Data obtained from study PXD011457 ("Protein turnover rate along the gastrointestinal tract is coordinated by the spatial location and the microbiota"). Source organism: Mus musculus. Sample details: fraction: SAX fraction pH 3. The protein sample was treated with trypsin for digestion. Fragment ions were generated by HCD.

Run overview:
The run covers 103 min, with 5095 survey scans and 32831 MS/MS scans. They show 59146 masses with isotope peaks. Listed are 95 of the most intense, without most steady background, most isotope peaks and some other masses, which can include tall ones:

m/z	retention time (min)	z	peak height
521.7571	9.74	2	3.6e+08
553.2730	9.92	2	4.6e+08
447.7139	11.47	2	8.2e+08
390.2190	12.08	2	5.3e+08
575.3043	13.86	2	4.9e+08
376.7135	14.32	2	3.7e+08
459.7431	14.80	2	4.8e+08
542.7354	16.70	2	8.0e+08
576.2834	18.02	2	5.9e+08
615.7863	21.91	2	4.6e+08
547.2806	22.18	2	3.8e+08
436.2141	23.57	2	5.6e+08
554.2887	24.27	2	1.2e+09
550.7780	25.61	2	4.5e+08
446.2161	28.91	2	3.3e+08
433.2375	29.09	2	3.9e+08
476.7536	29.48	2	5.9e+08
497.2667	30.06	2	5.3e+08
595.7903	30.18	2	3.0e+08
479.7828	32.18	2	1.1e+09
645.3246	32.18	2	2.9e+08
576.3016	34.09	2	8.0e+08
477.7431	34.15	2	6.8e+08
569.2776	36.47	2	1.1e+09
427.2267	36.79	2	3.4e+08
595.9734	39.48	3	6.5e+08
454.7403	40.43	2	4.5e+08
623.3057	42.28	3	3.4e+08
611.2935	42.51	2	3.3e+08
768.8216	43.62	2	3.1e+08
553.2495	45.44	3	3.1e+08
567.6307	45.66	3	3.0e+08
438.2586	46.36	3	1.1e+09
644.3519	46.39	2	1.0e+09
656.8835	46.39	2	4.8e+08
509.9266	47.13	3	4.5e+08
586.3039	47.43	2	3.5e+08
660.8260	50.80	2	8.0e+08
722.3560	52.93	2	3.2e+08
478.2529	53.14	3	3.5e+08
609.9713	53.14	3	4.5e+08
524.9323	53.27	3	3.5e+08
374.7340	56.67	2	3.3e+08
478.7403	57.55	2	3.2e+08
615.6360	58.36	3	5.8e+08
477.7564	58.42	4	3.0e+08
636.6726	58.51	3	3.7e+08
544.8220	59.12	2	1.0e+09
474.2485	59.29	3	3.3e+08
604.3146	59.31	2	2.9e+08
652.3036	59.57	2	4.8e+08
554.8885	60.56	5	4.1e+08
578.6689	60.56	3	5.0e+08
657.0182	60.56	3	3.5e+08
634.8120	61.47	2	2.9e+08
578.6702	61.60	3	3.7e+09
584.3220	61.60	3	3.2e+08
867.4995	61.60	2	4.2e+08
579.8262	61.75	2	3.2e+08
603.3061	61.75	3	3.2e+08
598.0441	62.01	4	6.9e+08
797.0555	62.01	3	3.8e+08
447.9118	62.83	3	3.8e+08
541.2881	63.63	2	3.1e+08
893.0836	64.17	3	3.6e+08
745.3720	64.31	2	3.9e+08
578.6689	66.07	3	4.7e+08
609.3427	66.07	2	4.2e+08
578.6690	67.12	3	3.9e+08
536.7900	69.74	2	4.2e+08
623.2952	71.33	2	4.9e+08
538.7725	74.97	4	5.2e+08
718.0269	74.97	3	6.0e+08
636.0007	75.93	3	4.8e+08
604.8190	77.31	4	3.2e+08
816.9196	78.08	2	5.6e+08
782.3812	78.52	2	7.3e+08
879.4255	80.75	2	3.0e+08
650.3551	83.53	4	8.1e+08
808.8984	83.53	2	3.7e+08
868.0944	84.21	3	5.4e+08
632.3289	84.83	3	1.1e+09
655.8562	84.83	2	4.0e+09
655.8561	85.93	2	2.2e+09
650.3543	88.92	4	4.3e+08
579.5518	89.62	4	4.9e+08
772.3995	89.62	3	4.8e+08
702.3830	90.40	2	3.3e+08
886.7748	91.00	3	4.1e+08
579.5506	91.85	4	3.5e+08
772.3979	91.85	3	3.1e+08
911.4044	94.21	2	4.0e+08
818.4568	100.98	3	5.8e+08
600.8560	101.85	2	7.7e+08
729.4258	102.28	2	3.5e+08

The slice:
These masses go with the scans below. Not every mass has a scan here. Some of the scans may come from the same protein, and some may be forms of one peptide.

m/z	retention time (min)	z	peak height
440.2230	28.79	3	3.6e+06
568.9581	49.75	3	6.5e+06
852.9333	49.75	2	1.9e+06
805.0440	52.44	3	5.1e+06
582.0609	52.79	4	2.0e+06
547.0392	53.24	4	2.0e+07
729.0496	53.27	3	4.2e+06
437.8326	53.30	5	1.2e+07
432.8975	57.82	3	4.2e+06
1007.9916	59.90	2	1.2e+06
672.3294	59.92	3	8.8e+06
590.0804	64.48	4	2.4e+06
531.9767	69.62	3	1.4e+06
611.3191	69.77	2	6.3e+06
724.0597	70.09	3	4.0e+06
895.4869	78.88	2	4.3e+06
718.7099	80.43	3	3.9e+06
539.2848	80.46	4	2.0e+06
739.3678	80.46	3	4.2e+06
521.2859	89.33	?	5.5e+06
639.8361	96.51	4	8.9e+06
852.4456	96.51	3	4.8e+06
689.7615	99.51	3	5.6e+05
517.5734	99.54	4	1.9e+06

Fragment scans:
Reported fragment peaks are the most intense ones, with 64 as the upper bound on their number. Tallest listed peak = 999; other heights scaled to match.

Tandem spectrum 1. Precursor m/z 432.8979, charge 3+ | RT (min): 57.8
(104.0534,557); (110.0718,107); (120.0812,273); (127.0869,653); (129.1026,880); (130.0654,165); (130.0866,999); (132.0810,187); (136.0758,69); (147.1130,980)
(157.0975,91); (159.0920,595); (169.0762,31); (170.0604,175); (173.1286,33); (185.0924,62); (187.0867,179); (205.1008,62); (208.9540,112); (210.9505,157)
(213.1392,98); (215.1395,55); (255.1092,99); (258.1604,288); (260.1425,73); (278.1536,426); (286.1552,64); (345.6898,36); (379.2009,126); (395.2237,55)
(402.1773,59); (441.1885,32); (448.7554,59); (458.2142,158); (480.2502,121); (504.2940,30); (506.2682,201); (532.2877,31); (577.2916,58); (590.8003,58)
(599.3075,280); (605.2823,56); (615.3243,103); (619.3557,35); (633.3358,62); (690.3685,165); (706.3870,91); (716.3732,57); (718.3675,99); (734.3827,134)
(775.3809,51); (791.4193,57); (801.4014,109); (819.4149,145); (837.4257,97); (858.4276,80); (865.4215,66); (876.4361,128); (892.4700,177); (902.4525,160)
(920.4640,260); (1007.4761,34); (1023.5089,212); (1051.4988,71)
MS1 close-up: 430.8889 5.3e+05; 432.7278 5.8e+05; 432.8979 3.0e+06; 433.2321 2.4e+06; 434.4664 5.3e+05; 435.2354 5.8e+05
Fragment ions: 147.1130 is y1 +K, 278.1536 is y2 +M, 379.2009 is y3 +T, 480.2502 is y4 +T, 448.7554 is y7 2+ +RFL, 506.2682 is y8 2+ +D, 599.3075 is y9 2+ +W, 286.1552 is b2 +VW, 129.1026 is y1-H2O, 130.0866 is y1-NH3, 260.1425 is y2-H2O, 590.8003 is y9-NH3 2+, 258.1604 is a2, 215.1395 is LT internal, 458.2142 is WDR internal, 532.2877 is DRFL internal, 605.2823 is WDRF internal, 104.0534 is Imm-M, 120.0812 is Imm-F, 159.0920 is Imm-W
Interpretation: VWDRFLTTMK
Estimated probability: 99%
Protein: E3 ubiquitin-protein ligase UBR4 (Ubr4, A2AN08)

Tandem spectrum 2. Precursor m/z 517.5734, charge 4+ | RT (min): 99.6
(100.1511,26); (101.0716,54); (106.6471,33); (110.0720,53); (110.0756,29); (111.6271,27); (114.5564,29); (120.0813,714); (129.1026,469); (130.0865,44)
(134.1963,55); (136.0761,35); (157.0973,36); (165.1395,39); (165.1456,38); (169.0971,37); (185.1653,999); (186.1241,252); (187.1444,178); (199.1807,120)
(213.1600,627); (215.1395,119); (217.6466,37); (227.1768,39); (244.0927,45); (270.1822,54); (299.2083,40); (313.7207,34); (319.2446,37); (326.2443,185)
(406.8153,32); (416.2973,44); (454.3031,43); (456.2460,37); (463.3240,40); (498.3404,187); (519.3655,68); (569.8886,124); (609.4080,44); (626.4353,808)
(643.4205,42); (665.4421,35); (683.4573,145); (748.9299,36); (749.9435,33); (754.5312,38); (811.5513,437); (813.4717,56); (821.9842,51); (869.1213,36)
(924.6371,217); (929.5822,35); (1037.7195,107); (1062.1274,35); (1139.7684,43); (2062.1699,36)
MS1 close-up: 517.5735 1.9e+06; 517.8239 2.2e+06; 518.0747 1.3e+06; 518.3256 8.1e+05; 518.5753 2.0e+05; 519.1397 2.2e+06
Fragment ions: 416.2973 is y3 +LRK, 626.4353 is y5 +PL, 313.7207 is y5 2+, 754.5312 is y6 +K, 811.5513 is y7 +G, 924.6371 is y8 +L, 1037.7195 is y9 +L, 519.3655 is y9 2+, 569.8886 is y10 2+ +T, 643.4205 is y11 2+ +F, 821.9842 is y15 2+, 213.1600 is b2 +VL, 326.2443 is b3 +L, 129.1026 is y1-H2O, 130.0865 is y1-NH3, 609.4080 is y5-NH3, 813.4717 is y15-NH3 2+, 185.1653 is a2, 157.0973 is VG internal, 186.1241 is GK internal, 187.1444 is TL-CO internal, 199.1807 is LL-CO internal, 215.1395 is TL internal, 227.1768 is LL internal, 244.0927 is GAD internal, 270.1822 is LVG internal, 299.2083 is LGK internal, 120.0813 is Imm-F
Interpretation: VLLVGADNFTLLGKPLLRK
Estimated probability: 99%
Protein: Large ribosomal subunit protein bL21m (Mrpl21, Q9D1N9)

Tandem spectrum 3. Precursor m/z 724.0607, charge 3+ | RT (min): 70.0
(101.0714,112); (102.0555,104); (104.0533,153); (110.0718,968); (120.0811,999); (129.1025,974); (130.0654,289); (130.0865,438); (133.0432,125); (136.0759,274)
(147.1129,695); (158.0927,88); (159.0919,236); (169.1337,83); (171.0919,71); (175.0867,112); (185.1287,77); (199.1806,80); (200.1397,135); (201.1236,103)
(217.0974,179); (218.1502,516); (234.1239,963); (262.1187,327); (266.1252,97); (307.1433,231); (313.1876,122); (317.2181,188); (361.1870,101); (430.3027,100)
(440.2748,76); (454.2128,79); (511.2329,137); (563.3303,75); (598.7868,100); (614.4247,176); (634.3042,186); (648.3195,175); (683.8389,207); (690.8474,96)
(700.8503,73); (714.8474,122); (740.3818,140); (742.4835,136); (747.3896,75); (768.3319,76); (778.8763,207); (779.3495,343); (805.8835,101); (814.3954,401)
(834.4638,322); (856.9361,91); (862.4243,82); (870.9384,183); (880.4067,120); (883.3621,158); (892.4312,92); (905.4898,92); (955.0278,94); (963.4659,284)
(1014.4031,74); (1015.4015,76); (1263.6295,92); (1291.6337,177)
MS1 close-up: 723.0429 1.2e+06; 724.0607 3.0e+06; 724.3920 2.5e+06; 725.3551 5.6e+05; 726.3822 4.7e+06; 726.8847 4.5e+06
Fragment ions: 147.1129 is y1 +K, 218.1502 is y2 +A, 317.2181 is y3 +V, 430.3027 is y4 +L, 614.4247 is y6 +AL, 742.4835 is y7 +Q, 440.2748 is y8 2+ +H, 905.4898 is y17 2+, 955.0278 is y18 2+ +V, 262.1187 is b2 +NF, 361.1870 is b3 +V, 1291.6337 is b12, 714.8474 is b13 2+ +H, 778.8763 is b14 2+ +Q, 814.3954 is b15 2+ +A, 870.9384 is b16 2+ +L, 129.1025 is y1-H2O, 130.0865 is y1-NH3, 200.1397 is y2-H2O, 201.1236 is y2-NH3, 805.8835 is b15-NH3 2+, 862.4243 is b16-NH3 2+, 234.1239 is a2, 1263.6295 is a12, 185.1287 is AL internal, 266.1252 is HQ internal, 313.1876 is QAL internal, 101.0714 is Imm-Q, 110.0718 is Imm-H, 120.0811 is Imm-F
Interpretation: NFVDTVRDTTAAHQALLVAK
Estimated probability: 99%
Protein: Solute carrier family 12 member 7 (Slc12a7, Q9WVL3)

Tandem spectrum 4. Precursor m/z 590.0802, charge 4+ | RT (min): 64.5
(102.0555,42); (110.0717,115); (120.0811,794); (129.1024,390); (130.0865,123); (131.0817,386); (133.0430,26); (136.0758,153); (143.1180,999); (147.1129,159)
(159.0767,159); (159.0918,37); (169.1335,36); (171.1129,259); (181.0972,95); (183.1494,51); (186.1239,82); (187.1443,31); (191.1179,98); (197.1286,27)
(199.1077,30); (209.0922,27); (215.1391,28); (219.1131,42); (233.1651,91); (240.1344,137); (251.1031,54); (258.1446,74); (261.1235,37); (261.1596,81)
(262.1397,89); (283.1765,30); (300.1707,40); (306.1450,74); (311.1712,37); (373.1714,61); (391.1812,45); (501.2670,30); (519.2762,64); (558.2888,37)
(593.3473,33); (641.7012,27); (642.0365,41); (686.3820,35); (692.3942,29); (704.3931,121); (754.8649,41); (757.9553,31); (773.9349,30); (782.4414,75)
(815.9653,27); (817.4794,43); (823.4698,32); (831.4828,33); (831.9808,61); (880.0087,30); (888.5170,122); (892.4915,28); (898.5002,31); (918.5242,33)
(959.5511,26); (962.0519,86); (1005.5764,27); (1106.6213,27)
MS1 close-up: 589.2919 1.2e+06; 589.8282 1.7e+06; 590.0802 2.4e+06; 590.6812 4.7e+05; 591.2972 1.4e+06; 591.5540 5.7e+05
Fragment ions: nothing assigned
Interpretation: none found

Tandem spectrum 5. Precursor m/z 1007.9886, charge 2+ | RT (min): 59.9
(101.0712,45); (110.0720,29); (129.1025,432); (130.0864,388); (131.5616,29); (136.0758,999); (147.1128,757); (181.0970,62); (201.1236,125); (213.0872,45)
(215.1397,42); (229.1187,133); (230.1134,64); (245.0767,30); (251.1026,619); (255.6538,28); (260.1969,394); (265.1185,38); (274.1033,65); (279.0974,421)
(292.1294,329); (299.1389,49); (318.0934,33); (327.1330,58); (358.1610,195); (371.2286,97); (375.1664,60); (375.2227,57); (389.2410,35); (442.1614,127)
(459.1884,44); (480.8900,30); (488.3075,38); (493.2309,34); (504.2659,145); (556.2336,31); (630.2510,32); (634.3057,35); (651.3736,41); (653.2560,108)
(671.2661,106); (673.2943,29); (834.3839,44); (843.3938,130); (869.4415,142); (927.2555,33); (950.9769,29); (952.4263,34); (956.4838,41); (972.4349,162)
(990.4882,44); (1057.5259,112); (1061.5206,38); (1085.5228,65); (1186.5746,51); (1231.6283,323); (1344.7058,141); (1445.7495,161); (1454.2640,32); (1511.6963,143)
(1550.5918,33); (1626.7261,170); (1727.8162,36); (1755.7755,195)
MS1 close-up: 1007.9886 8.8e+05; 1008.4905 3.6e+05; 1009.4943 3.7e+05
Fragment ions: 147.1128 is y1 +K, 260.1969 is y2 +I, 389.2410 is y3 +E, 504.2659 is y4 +D, 834.3839 is y8, 990.4882 is y9 +R, 1061.5206 is y10 +A, 1231.6283 is y12 +GL, 1344.7058 is y13 +L, 1445.7495 is y14 +T, 279.0974 is b2 +DY, 442.1614 is b3 +Y, 671.2661 is b5 +QT, 1511.6963 is b14, 1626.7261 is b15 +D, 1755.7755 is b16 +E, 129.1025 is y1-H2O, 130.0864 is y1-NH3, 371.2286 is y3-H2O, 653.2560 is b5-H2O, 251.1026 is a2, 215.1397 is TL internal, 230.1134 is QT internal, 245.0767 is DE internal, 274.1033 is ASD internal, 292.1294 is YQ internal, 299.1389 is YY-CO internal, 318.0934 is SDD internal, 327.1330 is YY internal, 358.1610 is DEI internal, 101.0712 is Imm-Q, 136.0758 is Imm-Y
Interpretation: DYYQTLGLARGASDDEIK
Estimated probability: 99%
Protein: DnaJ homolog subfamily B member 1 (Dnajb1, Q9QYJ3)

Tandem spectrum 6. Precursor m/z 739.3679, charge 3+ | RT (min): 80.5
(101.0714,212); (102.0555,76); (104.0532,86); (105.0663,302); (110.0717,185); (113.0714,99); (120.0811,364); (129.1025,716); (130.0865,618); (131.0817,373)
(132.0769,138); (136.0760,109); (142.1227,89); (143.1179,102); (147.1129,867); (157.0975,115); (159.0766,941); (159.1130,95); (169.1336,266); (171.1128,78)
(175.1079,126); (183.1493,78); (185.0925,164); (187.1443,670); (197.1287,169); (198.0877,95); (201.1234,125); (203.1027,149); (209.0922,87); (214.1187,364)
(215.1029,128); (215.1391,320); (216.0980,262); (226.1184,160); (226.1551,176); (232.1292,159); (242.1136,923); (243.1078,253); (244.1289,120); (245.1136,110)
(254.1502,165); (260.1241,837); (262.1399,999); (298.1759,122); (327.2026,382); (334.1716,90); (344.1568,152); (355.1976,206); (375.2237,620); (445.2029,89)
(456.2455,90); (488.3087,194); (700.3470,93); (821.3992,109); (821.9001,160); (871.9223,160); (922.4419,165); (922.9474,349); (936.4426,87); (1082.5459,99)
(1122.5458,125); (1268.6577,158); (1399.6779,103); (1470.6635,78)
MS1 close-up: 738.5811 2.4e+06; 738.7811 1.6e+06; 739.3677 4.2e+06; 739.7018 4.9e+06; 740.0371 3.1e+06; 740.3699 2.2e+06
Fragment ions: 147.1129 is y1 +K, 262.1399 is y2 +D, 375.2237 is y3 +L, 488.3087 is y4 +I, 1082.5459 is y8, 1268.6577 is y10 +SV, 1399.6779 is y11 +M, 700.3470 is y11 2+, 821.3992 is y13 2+ +NQ, 871.9223 is y14 2+ +T, 922.4419 is y15 2+ +T, 159.0766 is b2 +TG, 260.1241 is b3 +T, 129.1025 is y1-H2O, 130.0865 is y1-NH3, 244.1289 is y2-H2O, 245.1136 is y2-NH3, 242.1136 is b3-H2O, 355.1976 is b4-H2O, 456.2455 is b5-H2O, 131.0817 is a2, 232.1292 is a3, 175.1079 is TT-CO internal, 185.0925 is TT-H2O internal, 187.1443 is TL-CO internal, 197.1287 is TL-H2O internal, 198.0877 is TN-H2O internal, 203.1027 is TT internal, 215.1391 is TL internal, 216.0980 is TN internal, 243.1078 is NQ internal, 344.1568 is TNQ internal, 445.2029 is TTNQ internal, 101.0714 is Imm-Q, 104.0532 is Imm-M, 120.0811 is Imm-F, 821.9001 is y13 2+ isotope, 922.9474 is y15 2+ isotope
Interpretation: TGTLTTNQMSVC[+57.0215]RMFILDK
Estimated probability: 99%
Protein: Sarcoplasmic/endoplasmic reticulum calcium ATPase 2 (Atp2a2, O55143)

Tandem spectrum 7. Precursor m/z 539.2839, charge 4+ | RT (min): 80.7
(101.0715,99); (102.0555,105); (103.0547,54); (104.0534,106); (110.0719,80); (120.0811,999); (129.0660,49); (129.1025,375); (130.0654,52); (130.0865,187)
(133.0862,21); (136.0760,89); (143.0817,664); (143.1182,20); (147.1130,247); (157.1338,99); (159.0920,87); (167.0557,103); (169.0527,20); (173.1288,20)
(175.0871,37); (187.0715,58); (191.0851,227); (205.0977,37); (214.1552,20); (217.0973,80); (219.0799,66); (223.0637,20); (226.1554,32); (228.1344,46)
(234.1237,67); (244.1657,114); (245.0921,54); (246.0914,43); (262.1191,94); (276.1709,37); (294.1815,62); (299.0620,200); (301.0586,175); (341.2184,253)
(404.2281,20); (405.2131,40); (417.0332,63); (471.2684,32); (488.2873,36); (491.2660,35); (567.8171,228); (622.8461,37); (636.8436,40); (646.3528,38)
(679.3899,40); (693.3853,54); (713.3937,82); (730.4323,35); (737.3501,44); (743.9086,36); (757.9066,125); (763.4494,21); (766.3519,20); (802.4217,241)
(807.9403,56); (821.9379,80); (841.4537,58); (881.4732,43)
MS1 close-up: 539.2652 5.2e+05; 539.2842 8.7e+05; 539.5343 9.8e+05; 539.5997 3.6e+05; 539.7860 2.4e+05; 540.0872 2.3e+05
Fragment ions: 147.1130 is y1 +K, 294.1815 is y2 +F, 567.8171 is y10 2+, 219.0799 is b2 +SM, 802.4217 is b16 2+, 129.1025 is y1-H2O, 130.0865 is y1-NH3, 276.1709 is y2-H2O, 404.2281 is y3-H2O, 405.2131 is y3-NH3, 646.3528 is y5-H2O, 191.0851 is a2, 228.1344 is GAV internal, 101.0715 is Imm-Q, 102.0555 is Imm-E, 104.0534 is Imm-M, 120.0811 is Imm-F
Interpretation: SMGAVVRGFDTRAAALEQFK
Estimated probability: 90%
Protein: NAD(P) transhydrogenase, mitochondrial (Nnt, Q61941)

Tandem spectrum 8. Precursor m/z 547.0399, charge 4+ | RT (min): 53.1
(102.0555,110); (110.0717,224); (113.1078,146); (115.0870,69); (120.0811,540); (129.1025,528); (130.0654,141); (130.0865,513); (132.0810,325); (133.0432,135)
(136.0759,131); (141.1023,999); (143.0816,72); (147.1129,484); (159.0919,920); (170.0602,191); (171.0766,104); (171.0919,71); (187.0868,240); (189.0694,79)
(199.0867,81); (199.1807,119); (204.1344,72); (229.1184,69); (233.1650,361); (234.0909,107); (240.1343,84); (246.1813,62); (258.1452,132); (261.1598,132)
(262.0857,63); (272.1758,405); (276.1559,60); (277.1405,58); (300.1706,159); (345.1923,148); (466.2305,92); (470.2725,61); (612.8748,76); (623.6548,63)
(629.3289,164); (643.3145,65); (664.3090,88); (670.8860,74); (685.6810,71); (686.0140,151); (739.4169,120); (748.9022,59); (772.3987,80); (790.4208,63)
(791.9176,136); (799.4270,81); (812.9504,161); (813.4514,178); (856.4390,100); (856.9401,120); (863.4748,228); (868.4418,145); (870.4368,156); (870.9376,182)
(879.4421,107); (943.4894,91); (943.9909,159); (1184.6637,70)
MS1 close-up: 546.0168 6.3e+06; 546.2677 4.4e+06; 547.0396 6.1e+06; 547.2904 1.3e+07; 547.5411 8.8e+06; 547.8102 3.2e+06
Fragment ions: 147.1129 is y1 +K, 276.1559 is y2 +E, 1184.6637 is y10, 670.8860 is y11 2+ +R, 739.4169 is y12 2+ +H, 812.9504 is y13 2+ +F, 863.4748 is y14 2+ +T, 943.4894 is y15 2+ +C[+57.0215], 629.3289 is y15 3+, 300.1706 is b2 +LW, 129.1025 is y1-H2O, 130.0865 is y1-NH3, 258.1452 is y2-H2O, 272.1758 is a2, 102.0555 is Imm-E, 110.0717 is Imm-H, 120.0811 is Imm-F, 133.0432 is Imm-C(cam), 159.0919 is Imm-W, 813.4514 is y13 2+ isotope, 943.9909 is y15 2+ isotope
Interpretation: LWC[+57.0215]TFHRPELVRSNLEK
Estimated probability: 98%
Protein: Aldo-keto reductase family 1, member C19 (Akr1c19, G3X9Y6)

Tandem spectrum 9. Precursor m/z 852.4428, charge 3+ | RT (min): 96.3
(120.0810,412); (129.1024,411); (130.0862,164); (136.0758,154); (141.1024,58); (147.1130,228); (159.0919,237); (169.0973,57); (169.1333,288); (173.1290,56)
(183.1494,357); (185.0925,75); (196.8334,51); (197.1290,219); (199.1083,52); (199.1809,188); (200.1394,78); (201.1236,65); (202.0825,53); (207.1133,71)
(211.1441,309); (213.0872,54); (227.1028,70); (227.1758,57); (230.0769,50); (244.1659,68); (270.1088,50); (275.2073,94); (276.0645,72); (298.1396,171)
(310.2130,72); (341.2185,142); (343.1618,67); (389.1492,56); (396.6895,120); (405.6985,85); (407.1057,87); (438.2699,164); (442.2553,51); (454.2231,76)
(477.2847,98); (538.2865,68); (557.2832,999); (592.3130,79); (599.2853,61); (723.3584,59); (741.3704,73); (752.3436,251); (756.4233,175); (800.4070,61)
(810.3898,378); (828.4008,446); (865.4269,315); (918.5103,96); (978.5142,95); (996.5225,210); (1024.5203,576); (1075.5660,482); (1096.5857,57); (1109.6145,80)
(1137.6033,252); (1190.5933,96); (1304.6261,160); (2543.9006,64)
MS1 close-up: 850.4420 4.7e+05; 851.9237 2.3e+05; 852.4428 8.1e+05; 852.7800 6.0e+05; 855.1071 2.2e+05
Fragment ions: 147.1130 is y1 +K, 275.2073 is y2 +K, 477.2847 is y4 +MA, 592.3130 is y5 +D, 752.3436 is y6 +C[+57.0215], 865.4269 is y7 +L, 978.5142 is y8 +I, 1075.5660 is y9 +P, 538.2865 is y9 2+, 1190.5933 is y10 +D, 1304.6261 is y11 +N, 442.2553 is b3 +RWV, 557.2832 is b4 +D, 741.3704 is b6 +PS, 828.4008 is b7 +S, 1024.5203 is b9 +PV, 1137.6033 is b10 +L, 129.1024 is y1-H2O, 130.0862 is y1-NH3, 723.3584 is b6-H2O, 810.3898 is b7-H2O, 405.6985 is b7-H2O 2+, 454.2231 is b8-H2O 2+, 800.4070 is a7, 996.5225 is a9, 1109.6145 is a10, 169.1333 is PV-CO internal, 183.1494 is PI-CO internal, 185.0925 is PS internal, 197.1290 is PV internal, 199.1809 is LL-CO internal, 200.1394 is AK internal, 202.0825 is ND-CO internal, 211.1441 is PI internal, 213.0872 is DP internal, 227.1758 is LL internal, 230.0769 is ND internal, 276.0645 is C[+57.0215]D internal, 310.2130 is PVL internal, 341.2185 is LLN internal, 343.1618 is LND internal, 389.1492 is LC[+57.0215]D internal, 407.1057 is C[+57.0215]DM internal, 599.2853 is PILC[+57.0215]D internal, 159.0919 is Imm-W
Interpretation: RWVDPSSPVLLNDPILC[+57.0215]DMAKK via the M+1 peak
Estimated probability: 99%
Protein: Aldo-keto reductase family 1, member C19 (Akr1c19, G3X9Y6)

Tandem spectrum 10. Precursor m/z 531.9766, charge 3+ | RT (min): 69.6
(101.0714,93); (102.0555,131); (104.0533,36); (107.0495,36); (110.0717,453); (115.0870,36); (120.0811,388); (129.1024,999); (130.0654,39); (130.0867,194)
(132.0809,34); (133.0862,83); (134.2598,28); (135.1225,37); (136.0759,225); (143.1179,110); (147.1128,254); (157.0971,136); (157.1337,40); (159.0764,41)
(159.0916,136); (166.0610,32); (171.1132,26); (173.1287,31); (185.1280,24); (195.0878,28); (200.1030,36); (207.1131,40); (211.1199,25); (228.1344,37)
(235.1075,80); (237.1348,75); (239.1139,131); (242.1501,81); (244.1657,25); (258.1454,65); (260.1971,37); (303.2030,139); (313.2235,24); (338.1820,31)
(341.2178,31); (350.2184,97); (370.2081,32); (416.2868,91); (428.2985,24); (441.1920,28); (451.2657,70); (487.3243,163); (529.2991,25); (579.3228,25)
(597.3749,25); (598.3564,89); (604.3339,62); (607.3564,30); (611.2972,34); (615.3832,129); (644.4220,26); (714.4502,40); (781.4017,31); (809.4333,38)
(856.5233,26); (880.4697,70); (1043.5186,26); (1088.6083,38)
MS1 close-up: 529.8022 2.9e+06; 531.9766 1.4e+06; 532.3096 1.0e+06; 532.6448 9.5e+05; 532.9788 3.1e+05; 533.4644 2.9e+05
Fragment ions: 147.1128 is y1 +K, 303.2030 is y3 +GV, 416.2868 is y4 +L, 487.3243 is y5 +A, 244.1657 is y5 2+, 615.3832 is y6 +Q, 714.4502 is y7 +V, 856.5233 is y9 +AA, 1088.6083 is y11 +TM, 157.0971 is b2 +GV, 607.3564 is b6, 809.4333 is b8 +MA, 880.4697 is b9 +A, 130.0867 is y1-NH3, 598.3564 is y6-NH3, 604.3339 is y12-H2O 2+, 129.1024 is a2, 143.1179 is AV-CO internal, 157.1337 is AL-CO internal, 171.1132 is AV internal, 185.1280 is AL internal, 200.1030 is QA internal, 211.1199 is HT-CO internal, 228.1344 is VQ internal, 237.1348 is VH internal, 239.1139 is HT internal, 242.1501 is AAV internal, 338.1820 is VHT internal, 341.2178 is ALGV internal, 350.2184 is IVH internal, 370.2081 is AAVQ internal, 441.1920 is HTMA internal, 451.2657 is IVHT internal, 101.0714 is Imm-Q, 104.0533 is Imm-M, 110.0717 is Imm-H
Interpretation: GVIVHTMAAVQALGVK
Estimated probability: 99%
Protein: Fatty acid CoA ligase Acsl3 (Acsl3, Q9CZW4)

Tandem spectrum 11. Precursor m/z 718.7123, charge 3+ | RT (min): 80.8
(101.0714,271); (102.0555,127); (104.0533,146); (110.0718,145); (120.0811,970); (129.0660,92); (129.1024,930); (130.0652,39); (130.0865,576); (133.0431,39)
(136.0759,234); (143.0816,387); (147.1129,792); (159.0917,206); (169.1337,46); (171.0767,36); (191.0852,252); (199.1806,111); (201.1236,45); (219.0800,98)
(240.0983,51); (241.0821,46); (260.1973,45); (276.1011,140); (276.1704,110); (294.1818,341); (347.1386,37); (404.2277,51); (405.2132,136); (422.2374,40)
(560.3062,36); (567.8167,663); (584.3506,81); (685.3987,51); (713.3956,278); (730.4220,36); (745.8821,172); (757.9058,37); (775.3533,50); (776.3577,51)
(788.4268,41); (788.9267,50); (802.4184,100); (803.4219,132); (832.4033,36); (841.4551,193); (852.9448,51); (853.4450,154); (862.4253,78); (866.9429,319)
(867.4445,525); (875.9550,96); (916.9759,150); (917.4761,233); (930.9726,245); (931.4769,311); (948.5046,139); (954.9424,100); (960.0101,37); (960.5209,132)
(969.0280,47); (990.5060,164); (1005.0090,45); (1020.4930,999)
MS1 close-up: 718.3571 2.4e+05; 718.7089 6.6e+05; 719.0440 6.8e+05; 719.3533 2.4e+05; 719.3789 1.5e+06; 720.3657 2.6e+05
The same neutral mass as scan 7, in a different charge state and at about the same time. Shared peaks include that scan's b2, b16 2+, y1, y2 and y10 2+.
Fragment ions: 147.1129 is y1 +K, 294.1818 is y2 +F, 422.2374 is y3 +Q, 567.8167 is y10 2+, 219.0800 is b2 +SM, 276.1011 is b3 +G, 347.1386 is b4 +A, 1020.4930 is b10, 745.8821 is b15 2+, 802.4184 is b16 2+ +L, 866.9429 is b17 2+ +E, 930.9726 is b18 2+ +Q, 129.1024 is y1-H2O, 130.0865 is y1-NH3, 276.1704 is y2-H2O, 404.2277 is y3-H2O, 405.2132 is y3-NH3, 788.4268 is y7-H2O, 960.0101 is y18-NH3 2+, 191.0852 is a2, 129.0660 is GA internal, 143.0816 is AA internal, 101.0714 is Imm-Q, 102.0555 is Imm-E, 104.0533 is Imm-M, 120.0811 is Imm-F, 867.4445 is b17 2+ isotope, 931.4769 is b18 2+ isotope
Interpretation: SMGAVVRGFDTRAAALEQFK
Estimated probability: 90%
Protein: NAD(P) transhydrogenase, mitochondrial (Nnt, Q61941)

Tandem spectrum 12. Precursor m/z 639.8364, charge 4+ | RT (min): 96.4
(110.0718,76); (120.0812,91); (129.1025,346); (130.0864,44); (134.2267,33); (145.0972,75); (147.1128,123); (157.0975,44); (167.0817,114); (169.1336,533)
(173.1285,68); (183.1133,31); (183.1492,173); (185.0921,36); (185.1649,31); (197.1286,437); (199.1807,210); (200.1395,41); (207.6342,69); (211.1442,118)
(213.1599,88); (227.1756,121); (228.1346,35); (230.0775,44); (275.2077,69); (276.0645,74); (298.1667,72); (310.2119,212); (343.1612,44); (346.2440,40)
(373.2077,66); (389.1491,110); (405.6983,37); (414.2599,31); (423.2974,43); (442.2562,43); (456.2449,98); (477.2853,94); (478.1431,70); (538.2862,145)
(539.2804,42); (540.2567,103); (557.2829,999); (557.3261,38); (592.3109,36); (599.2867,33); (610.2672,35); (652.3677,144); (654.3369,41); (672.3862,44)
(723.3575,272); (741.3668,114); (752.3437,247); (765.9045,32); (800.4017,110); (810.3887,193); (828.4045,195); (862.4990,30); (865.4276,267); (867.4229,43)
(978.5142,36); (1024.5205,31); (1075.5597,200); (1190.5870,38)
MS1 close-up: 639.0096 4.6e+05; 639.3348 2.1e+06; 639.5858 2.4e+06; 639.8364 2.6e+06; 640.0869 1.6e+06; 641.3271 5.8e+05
Fragment ions: 147.1128 is y1 +K, 275.2077 is y2 +K, 346.2440 is y3 +A, 477.2853 is y4 +M, 592.3109 is y5 +D, 752.3437 is y6 +C[+57.0215], 865.4276 is y7 +L, 978.5142 is y8 +I, 1075.5597 is y9 +P, 538.2862 is y9 2+, 1190.5870 is y10 +D, 765.9045 is y13 2+ +LLN, 442.2562 is b3 +RWV, 557.2829 is b4 +D, 654.3369 is b5 +P, 741.3668 is b6 +S, 828.4045 is b7 +S, 1024.5205 is b9 +PV, 129.1025 is y1-H2O, 130.0864 is y1-NH3, 540.2567 is b4-NH3, 723.3575 is b6-H2O, 810.3887 is b7-H2O, 405.6983 is b7-H2O 2+, 414.2599 is a3, 800.4017 is a7, 157.0975 is PS-CO internal, 167.0817 is PS-H2O internal, 169.1336 is PV-CO internal, 183.1492 is PI-CO internal, 185.0921 is PS internal, 185.1649 is VL-CO internal, 197.1286 is PV internal, 199.1807 is LL-CO internal, 200.1395 is AK internal, 211.1442 is PI internal, 213.1599 is VL internal, 227.1756 is LL internal, 228.1346 is LN internal, 230.0775 is ND internal, 276.0645 is C[+57.0215]D internal, 310.2119 is PVL internal, 343.1612 is LND internal, 389.1491 is LC[+57.0215]D internal, 423.2974 is PVLL internal, 456.2449 is LLND internal, 478.1431 is C[+57.0215]DMA internal, 599.2867 is PILC[+57.0215]D internal, 652.3677 is PVLLND internal
Interpretation: RWVDPSSPVLLNDPILC[+57.0215]DMAKK via the M+2 peak
Estimated probability: 99%
Protein: Aldo-keto reductase family 1, member C19 (Akr1c19, G3X9Y6)

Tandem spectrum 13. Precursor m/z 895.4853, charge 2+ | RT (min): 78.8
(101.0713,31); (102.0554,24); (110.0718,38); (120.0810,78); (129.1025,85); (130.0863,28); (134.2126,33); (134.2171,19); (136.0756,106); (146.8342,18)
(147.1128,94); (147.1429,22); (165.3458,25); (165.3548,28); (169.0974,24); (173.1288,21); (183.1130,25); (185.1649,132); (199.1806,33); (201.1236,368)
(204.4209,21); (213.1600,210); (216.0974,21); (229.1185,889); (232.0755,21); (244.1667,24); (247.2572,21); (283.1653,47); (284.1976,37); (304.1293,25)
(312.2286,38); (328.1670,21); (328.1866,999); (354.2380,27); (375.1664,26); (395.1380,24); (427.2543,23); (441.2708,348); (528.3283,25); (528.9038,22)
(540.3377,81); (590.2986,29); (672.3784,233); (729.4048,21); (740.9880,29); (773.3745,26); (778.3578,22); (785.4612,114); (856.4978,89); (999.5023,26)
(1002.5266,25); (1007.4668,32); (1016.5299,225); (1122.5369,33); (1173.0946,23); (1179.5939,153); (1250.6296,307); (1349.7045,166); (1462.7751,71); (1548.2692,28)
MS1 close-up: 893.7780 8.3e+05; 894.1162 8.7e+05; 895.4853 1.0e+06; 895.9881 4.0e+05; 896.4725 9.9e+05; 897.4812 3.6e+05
Fragment ions: 147.1128 is y1 +K, 244.1667 is y2 +P, 528.3283 is y4 +QR, 672.3784 is y6 +GS, 785.4612 is y7 +L, 856.4978 is y8 +A, 1016.5299 is y9 +C[+57.0215], 1179.5939 is y10 +Y, 590.2986 is y10 2+, 1250.6296 is y11 +A, 1349.7045 is y12 +V, 1462.7751 is y13 +L, 229.1185 is b2 +DI, 328.1866 is b3 +V, 441.2708 is b4 +L, 540.3377 is b5 +V, 129.1025 is y1-H2O, 130.0863 is y1-NH3, 999.5023 is y9-NH3, 201.1236 is a2, 185.1649 is IV-CO internal, 213.1600 is IV internal, 216.0974 is SQ internal, 232.0755 is C[+57.0215]A internal, 284.1976 is LVA internal, 312.2286 is VLV internal, 395.1380 is AYC[+57.0215] internal, 101.0713 is Imm-Q, 136.0756 is Imm-Y
Interpretation: DIVLVAYC[+57.0215]ALGSQRPK
Estimated probability: 99%
Protein: Aldo-keto reductase family 1, member C19 (Akr1c19, G3X9Y6)

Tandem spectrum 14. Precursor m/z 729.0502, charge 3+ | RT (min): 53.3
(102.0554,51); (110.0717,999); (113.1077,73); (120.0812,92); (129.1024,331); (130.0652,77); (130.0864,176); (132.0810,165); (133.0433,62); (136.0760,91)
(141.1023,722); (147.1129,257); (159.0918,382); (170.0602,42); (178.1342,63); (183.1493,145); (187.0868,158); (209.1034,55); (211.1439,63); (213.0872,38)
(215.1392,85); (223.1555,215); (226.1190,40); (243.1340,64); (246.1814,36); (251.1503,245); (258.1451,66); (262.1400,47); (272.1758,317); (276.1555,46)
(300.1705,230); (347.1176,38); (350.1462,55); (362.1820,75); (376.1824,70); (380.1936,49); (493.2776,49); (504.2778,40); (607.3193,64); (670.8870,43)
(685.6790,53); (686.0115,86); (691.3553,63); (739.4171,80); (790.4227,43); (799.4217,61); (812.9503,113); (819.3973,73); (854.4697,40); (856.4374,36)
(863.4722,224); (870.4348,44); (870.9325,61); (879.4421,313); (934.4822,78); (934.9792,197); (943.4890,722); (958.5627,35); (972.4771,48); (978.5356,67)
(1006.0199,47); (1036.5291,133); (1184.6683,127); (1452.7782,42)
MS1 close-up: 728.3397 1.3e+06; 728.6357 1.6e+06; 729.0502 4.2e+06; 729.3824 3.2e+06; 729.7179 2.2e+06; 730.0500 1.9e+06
The same neutral mass as scan 8, in a different charge state and at about the same time. Recurring here: that scan's y1, y2, y10, y11 2+, y12 2+, y13 2+, y14 2+ and y15 2+.
Fragment ions: 147.1129 is y1 +K, 276.1555 is y2 +E, 958.5627 is y8, 1184.6683 is y10 +PE, 670.8870 is y11 2+ +R, 739.4171 is y12 2+ +H, 812.9503 is y13 2+ +F, 863.4722 is y14 2+ +T, 943.4890 is y15 2+ +C[+57.0215], 1036.5291 is y16 2+ +W, 691.3553 is y16 3+, 300.1705 is b2 +LW, 129.1024 is y1-H2O, 130.0864 is y1-NH3, 258.1451 is y2-H2O, 854.4697 is y14-H2O 2+, 934.4822 is y15-H2O 2+, 934.9792 is y15-NH3 2+, 272.1758 is a2, 215.1392 is EL-CO internal, 243.1340 is EL internal, 347.1176 is WC[+57.0215] internal, 102.0554 is Imm-E, 110.0717 is Imm-H, 120.0812 is Imm-F, 133.0433 is Imm-C(cam), 159.0918 is Imm-W
Interpretation: LWC[+57.0215]TFHRPELVRSNLEK
Estimated probability: 99%
Protein: Aldo-keto reductase family 1, member C19 (Akr1c19, G3X9Y6)

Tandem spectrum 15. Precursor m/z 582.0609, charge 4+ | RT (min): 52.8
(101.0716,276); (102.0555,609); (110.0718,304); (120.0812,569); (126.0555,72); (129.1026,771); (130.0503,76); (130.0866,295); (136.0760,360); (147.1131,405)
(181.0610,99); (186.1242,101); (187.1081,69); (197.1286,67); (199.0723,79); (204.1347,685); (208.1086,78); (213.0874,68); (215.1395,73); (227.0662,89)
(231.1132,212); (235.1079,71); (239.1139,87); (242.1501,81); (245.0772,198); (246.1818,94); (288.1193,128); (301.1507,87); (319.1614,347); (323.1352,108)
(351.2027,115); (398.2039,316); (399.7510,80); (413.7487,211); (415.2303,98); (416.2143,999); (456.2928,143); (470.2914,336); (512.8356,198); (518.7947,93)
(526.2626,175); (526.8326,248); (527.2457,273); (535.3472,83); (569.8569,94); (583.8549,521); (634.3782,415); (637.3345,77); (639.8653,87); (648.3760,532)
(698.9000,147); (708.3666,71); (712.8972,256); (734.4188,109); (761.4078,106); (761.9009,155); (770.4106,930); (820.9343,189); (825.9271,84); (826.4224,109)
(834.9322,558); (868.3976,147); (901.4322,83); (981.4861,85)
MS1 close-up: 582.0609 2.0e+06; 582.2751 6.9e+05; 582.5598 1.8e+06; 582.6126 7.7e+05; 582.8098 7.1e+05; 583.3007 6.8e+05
Fragment ions: 147.1131 is y1 +K, 204.1347 is y2 +G, 319.1614 is y3 +N[+0.9840], 416.2143 is y4 +P, 901.4322 is y8, 413.7487 is b7 2+, 470.2914 is b8 2+ +I, 526.8326 is b9 2+ +L, 583.8549 is b10 2+ +N, 648.3760 is b11 2+ +E, 712.8972 is b12 2+ +E, 770.4106 is b13 2+ +D, 834.9322 is b14 2+ +E, 637.3345 is b16 3+ +IQ, 129.1026 is y1-H2O, 130.0866 is y1-NH3, 186.1242 is y2-H2O, 187.1081 is y2-NH3, 301.1507 is y3-H2O, 398.2039 is y4-H2O, 527.2457 is y5-NH3, 639.8653 is b11-NH3 2+, 761.4078 is b13-H2O 2+, 761.9009 is b13-NH3 2+, 825.9271 is b14-H2O 2+, 826.4224 is b14-NH3 2+, 213.0874 is PN[+0.9840] internal, 227.0662 is ED-H2O internal, 242.1501 is IQ internal, 245.0772 is ED internal, 101.0716 is Imm-Q, 102.0555 is Imm-E
Interpretation: RLLGTREILNEEDEIQPN[+0.9840]GK
Estimated probability: 90%
Protein: Fatty acid CoA ligase Acsl3 (Acsl3, Q9CZW4)

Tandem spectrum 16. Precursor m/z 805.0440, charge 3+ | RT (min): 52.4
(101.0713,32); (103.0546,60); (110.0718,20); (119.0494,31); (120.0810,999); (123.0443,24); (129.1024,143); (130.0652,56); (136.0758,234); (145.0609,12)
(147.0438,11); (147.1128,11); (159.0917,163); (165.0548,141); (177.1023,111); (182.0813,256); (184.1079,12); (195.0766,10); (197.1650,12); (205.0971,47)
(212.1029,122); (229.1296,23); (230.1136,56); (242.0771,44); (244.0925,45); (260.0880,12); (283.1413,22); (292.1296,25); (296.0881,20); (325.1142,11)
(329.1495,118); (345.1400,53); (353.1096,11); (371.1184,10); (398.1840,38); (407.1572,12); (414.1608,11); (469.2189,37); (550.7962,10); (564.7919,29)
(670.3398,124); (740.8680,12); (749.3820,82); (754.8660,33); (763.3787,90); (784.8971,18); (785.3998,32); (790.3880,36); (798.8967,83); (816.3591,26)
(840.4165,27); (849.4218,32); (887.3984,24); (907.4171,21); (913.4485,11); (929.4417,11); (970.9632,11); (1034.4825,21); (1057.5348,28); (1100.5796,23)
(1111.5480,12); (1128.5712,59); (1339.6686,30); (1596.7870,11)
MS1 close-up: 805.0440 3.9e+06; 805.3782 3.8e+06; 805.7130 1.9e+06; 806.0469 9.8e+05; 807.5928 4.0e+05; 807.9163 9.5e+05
Fragment ions: 182.0813 is y1 +Y, 329.1495 is y2 +F, 1057.5348 is b9, 1128.5712 is b10 +A, 564.7919 is b10 2+, 1339.6686 is b12 +PN, 670.3398 is b12 2+, 763.3787 is b13 2+ +W, 1596.7870 is b14 +A, 798.8967 is b14 2+, 849.4218 is b15 2+ +T, 913.4485 is b16 2+ +Q, 970.9632 is b17 2+ +D, 1111.5480 is b10-NH3, 754.8660 is b13-NH3 2+, 790.3880 is b14-NH3 2+, 840.4165 is b15-H2O 2+, 1034.4825 is b19-NH3 2+, 1100.5796 is a10, 145.0609 is SG internal, 177.1023 is GF-CO internal, 184.1079 is PN-CO internal, 205.0971 is GF internal, 212.1029 is PN internal, 230.1136 is TQ internal, 242.0771 is DSG-H2O internal, 244.0925 is QD internal, 260.0880 is DSG internal, 283.1413 is APN internal, 292.1296 is SGF internal, 345.1400 is TQD internal, 398.1840 is PNW internal, 407.1572 is DSGF internal, 469.2189 is APNW internal, 101.0713 is Imm-Q, 120.0810 is Imm-F, 136.0758 is Imm-Y, 159.0917 is Imm-W
Interpretation: KLNQNSRSEAPNWATQDSGFY
Estimated probability: 99%
Protein: Eukaryotic translation initiation factor 3 subunit E (Eif3e, P60229)

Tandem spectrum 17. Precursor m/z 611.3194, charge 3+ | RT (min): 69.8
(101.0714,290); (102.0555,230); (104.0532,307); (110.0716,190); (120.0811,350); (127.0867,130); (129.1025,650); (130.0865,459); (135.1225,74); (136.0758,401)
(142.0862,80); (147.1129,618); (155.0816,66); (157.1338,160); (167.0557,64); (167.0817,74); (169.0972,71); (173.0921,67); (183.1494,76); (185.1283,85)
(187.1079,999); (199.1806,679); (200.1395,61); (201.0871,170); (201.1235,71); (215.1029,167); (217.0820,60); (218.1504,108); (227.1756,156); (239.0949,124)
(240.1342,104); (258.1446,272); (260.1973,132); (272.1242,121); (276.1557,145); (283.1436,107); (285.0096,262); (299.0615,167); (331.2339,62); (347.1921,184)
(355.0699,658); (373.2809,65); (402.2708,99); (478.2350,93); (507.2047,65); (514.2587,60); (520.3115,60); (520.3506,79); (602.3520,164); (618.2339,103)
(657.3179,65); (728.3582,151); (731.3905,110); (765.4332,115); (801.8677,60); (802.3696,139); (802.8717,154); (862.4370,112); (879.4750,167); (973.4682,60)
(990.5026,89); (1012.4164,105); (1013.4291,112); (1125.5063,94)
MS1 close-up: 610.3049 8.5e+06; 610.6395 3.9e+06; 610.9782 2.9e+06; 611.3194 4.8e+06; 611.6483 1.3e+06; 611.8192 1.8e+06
Fragment ions: 147.1129 is y1 +K, 218.1504 is y2 +A, 331.2339 is y3 +L, 402.2708 is y4 +A, 602.3520 is y6 +AE, 731.3905 is y7 +E, 862.4370 is y8 +M, 990.5026 is y9 +Q, 215.1029 is b2 +DV, 657.3179 is b6, 728.3582 is b7 +A, 129.1025 is y1-H2O, 130.0865 is y1-NH3, 200.1395 is y2-H2O, 201.1235 is y2-NH3, 973.4682 is y9-NH3, 187.1079 is a2, 272.1242 is AEA internal, 101.0714 is Imm-Q, 102.0555 is Imm-E, 104.0532 is Imm-M
Interpretation: DVNKAEALQMEAEALAK via the M+1 peak
Estimated probability: 90%
Protein: Phosphatidylinositol 4-phosphate 3-kinase C2 domain-containing subunit alpha (Pik3c2a, Q61194)

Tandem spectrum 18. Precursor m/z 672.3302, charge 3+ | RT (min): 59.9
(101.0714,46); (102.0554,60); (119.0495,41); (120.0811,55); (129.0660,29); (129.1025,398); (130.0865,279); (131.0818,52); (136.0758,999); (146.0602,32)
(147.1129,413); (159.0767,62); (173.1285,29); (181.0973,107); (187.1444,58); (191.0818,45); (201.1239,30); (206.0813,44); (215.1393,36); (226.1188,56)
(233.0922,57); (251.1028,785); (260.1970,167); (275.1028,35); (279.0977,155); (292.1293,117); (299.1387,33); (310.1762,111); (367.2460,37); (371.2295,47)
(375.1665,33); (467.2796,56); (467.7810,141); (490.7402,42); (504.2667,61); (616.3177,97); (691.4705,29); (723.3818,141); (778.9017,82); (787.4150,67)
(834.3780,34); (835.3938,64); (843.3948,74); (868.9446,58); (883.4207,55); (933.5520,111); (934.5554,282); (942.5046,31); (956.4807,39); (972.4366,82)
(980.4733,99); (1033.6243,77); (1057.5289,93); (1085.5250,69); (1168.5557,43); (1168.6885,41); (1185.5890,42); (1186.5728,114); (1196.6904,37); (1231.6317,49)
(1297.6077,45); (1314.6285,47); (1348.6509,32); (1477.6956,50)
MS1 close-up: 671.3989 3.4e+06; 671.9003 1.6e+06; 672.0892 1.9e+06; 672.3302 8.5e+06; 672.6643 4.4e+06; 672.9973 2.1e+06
The same neutral mass as scan 5, at another charge and at about the same time. Shared peaks include that scan's b2, y1, y2, y4, y8 and y12.
Fragment ions: 147.1129 is y1 +K, 260.1970 is y2 +I, 504.2667 is y4 +DE, 834.3780 is y8, 1231.6317 is y12, 616.3177 is y12 2+, 723.3818 is y14 2+ +TL, 787.4150 is y15 2+ +Q, 868.9446 is y16 2+ +Y, 279.0977 is b2 +DY, 129.1025 is y1-H2O, 130.0865 is y1-NH3, 371.2295 is y3-H2O, 778.9017 is y15-NH3 2+, 251.1028 is a2, 129.0660 is GA internal, 131.0818 is AS-CO internal, 159.0767 is AS internal, 187.1444 is TL-CO internal, 215.1393 is TL internal, 292.1293 is YQ internal, 101.0714 is Imm-Q, 102.0554 is Imm-E, 136.0758 is Imm-Y
Interpretation: DYYQTLGLARGASDDEIK
Estimated probability: 90%
Protein: DnaJ homolog subfamily B member 1 (Dnajb1, Q9QYJ3)

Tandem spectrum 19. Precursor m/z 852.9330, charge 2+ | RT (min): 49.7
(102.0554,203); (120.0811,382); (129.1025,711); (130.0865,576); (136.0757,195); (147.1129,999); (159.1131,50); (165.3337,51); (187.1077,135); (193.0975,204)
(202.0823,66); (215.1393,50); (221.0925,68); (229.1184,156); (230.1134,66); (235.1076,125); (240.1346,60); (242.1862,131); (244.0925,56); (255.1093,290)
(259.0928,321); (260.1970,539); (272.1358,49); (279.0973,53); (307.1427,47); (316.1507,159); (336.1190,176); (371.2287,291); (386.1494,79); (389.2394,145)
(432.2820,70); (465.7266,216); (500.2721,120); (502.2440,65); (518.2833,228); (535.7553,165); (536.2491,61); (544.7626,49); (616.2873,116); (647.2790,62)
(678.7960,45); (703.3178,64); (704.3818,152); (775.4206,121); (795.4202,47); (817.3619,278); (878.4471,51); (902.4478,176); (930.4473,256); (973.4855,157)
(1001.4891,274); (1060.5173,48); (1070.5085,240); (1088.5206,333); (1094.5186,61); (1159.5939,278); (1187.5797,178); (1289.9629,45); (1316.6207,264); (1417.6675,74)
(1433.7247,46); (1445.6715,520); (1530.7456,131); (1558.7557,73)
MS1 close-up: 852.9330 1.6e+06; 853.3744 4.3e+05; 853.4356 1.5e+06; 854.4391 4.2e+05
Fragment ions: 147.1129 is y1 +K, 260.1970 is y2 +L, 389.2394 is y3 +E, 518.2833 is y4 +E, 704.3818 is y6 +SV, 775.4206 is y7 +A, 1433.7247 is y13, 795.4202 is y14 2+ +R, 272.1358 is b2 +DR, 502.2440 is b4 +MV, 616.2873 is b5 +N, 703.3178 is b6 +S, 817.3619 is b7 +N, 930.4473 is b8 +L, 465.7266 is b8 2+, 1001.4891 is b9 +A, 1088.5206 is b10 +S, 544.7626 is b10 2+, 1187.5797 is b11 +V, 1316.6207 is b12 +E, 1445.6715 is b13 +E, 1558.7557 is b14 +L, 129.1025 is y1-H2O, 130.0865 is y1-NH3, 242.1862 is y2-H2O, 371.2287 is y3-H2O, 500.2721 is y4-H2O, 255.1093 is b2-NH3, 386.1494 is b3-NH3, 1070.5085 is b10-H2O, 535.7553 is b10-H2O 2+, 536.2491 is b10-NH3 2+, 902.4478 is a8, 973.4855 is a9, 1060.5173 is a10, 1159.5939 is a11, 1417.6675 is a13, 159.1131 is SV-CO internal, 187.1077 is SV internal, 202.0823 is NS internal, 229.1184 is VE internal, 259.0928 is EE internal, 316.1507 is SVE internal, 102.0554 is Imm-E
Interpretation: DRMVNSNLASVEELK
Estimated probability: 99%
Protein: Pyruvate dehydrogenase E1 component subunit alpha, somatic form, mitochondrial (Pdha1, P35486)

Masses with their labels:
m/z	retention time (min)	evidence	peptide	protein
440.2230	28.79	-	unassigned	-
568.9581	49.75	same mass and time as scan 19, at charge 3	DRMVNSNLASVEELK	Pdha1
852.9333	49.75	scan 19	DRMVNSNLASVEELK	Pdha1
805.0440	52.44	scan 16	KLNQNSRSEAPNWATQDSGFY	Eif3e
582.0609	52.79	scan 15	RLLGTREILNEEDEIQPN[+0.9840]GK	Acsl3
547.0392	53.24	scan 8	LWC[+57.0215]TFHRPELVRSNLEK	Akr1c19
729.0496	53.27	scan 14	LWC[+57.0215]TFHRPELVRSNLEK	Akr1c19
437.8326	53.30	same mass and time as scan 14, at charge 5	LWC[+57.0215]TFHRPELVRSNLEK	Akr1c19
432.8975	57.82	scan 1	VWDRFLTTMK	Ubr4
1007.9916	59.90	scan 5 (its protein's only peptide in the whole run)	DYYQTLGLARGASDDEIK	Dnajb1 (rests on one peptide)
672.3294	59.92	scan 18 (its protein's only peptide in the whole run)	DYYQTLGLARGASDDEIK	Dnajb1 (rests on one peptide)
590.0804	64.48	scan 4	unassigned	-
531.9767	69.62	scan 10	GVIVHTMAAVQALGVK	Acsl3
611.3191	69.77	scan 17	DVNKAEALQMEAEALAK via the M+1 peak	Pik3c2a
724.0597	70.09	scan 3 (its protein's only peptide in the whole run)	NFVDTVRDTTAAHQALLVAK	Slc12a7 (rests on one peptide)
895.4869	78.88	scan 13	DIVLVAYC[+57.0215]ALGSQRPK	Akr1c19
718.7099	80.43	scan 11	SMGAVVRGFDTRAAALEQFK	Nnt
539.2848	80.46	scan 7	SMGAVVRGFDTRAAALEQFK	Nnt
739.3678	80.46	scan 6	TGTLTTNQMSVC[+57.0215]RMFILDK	Atp2a2
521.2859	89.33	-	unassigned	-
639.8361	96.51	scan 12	RWVDPSSPVLLNDPILC[+57.0215]DMAKK via the M+2 peak	Akr1c19
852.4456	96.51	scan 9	RWVDPSSPVLLNDPILC[+57.0215]DMAKK via the M+1 peak	Akr1c19
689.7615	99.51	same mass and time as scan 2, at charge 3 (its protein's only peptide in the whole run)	VLLVGADNFTLLGKPLLRK	Mrpl21 (rests on one peptide)
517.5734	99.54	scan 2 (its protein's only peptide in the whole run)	VLLVGADNFTLLGKPLLRK	Mrpl21 (rests on one peptide)

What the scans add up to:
- Scans 8, 9, 12, 13 and 14: 3 peptides of Aldo-keto reductase family 1, member C19 (Akr1c19, G3X9Y6). These scans cover residues 85-101 and 210-247 of its 323 residues.
- Scans 10 and 15: 2 peptides of Fatty acid CoA ligase Acsl3 (Acsl3, Q9CZW4). These scans cover residues 103-122 and 250-265 of its 720 residues.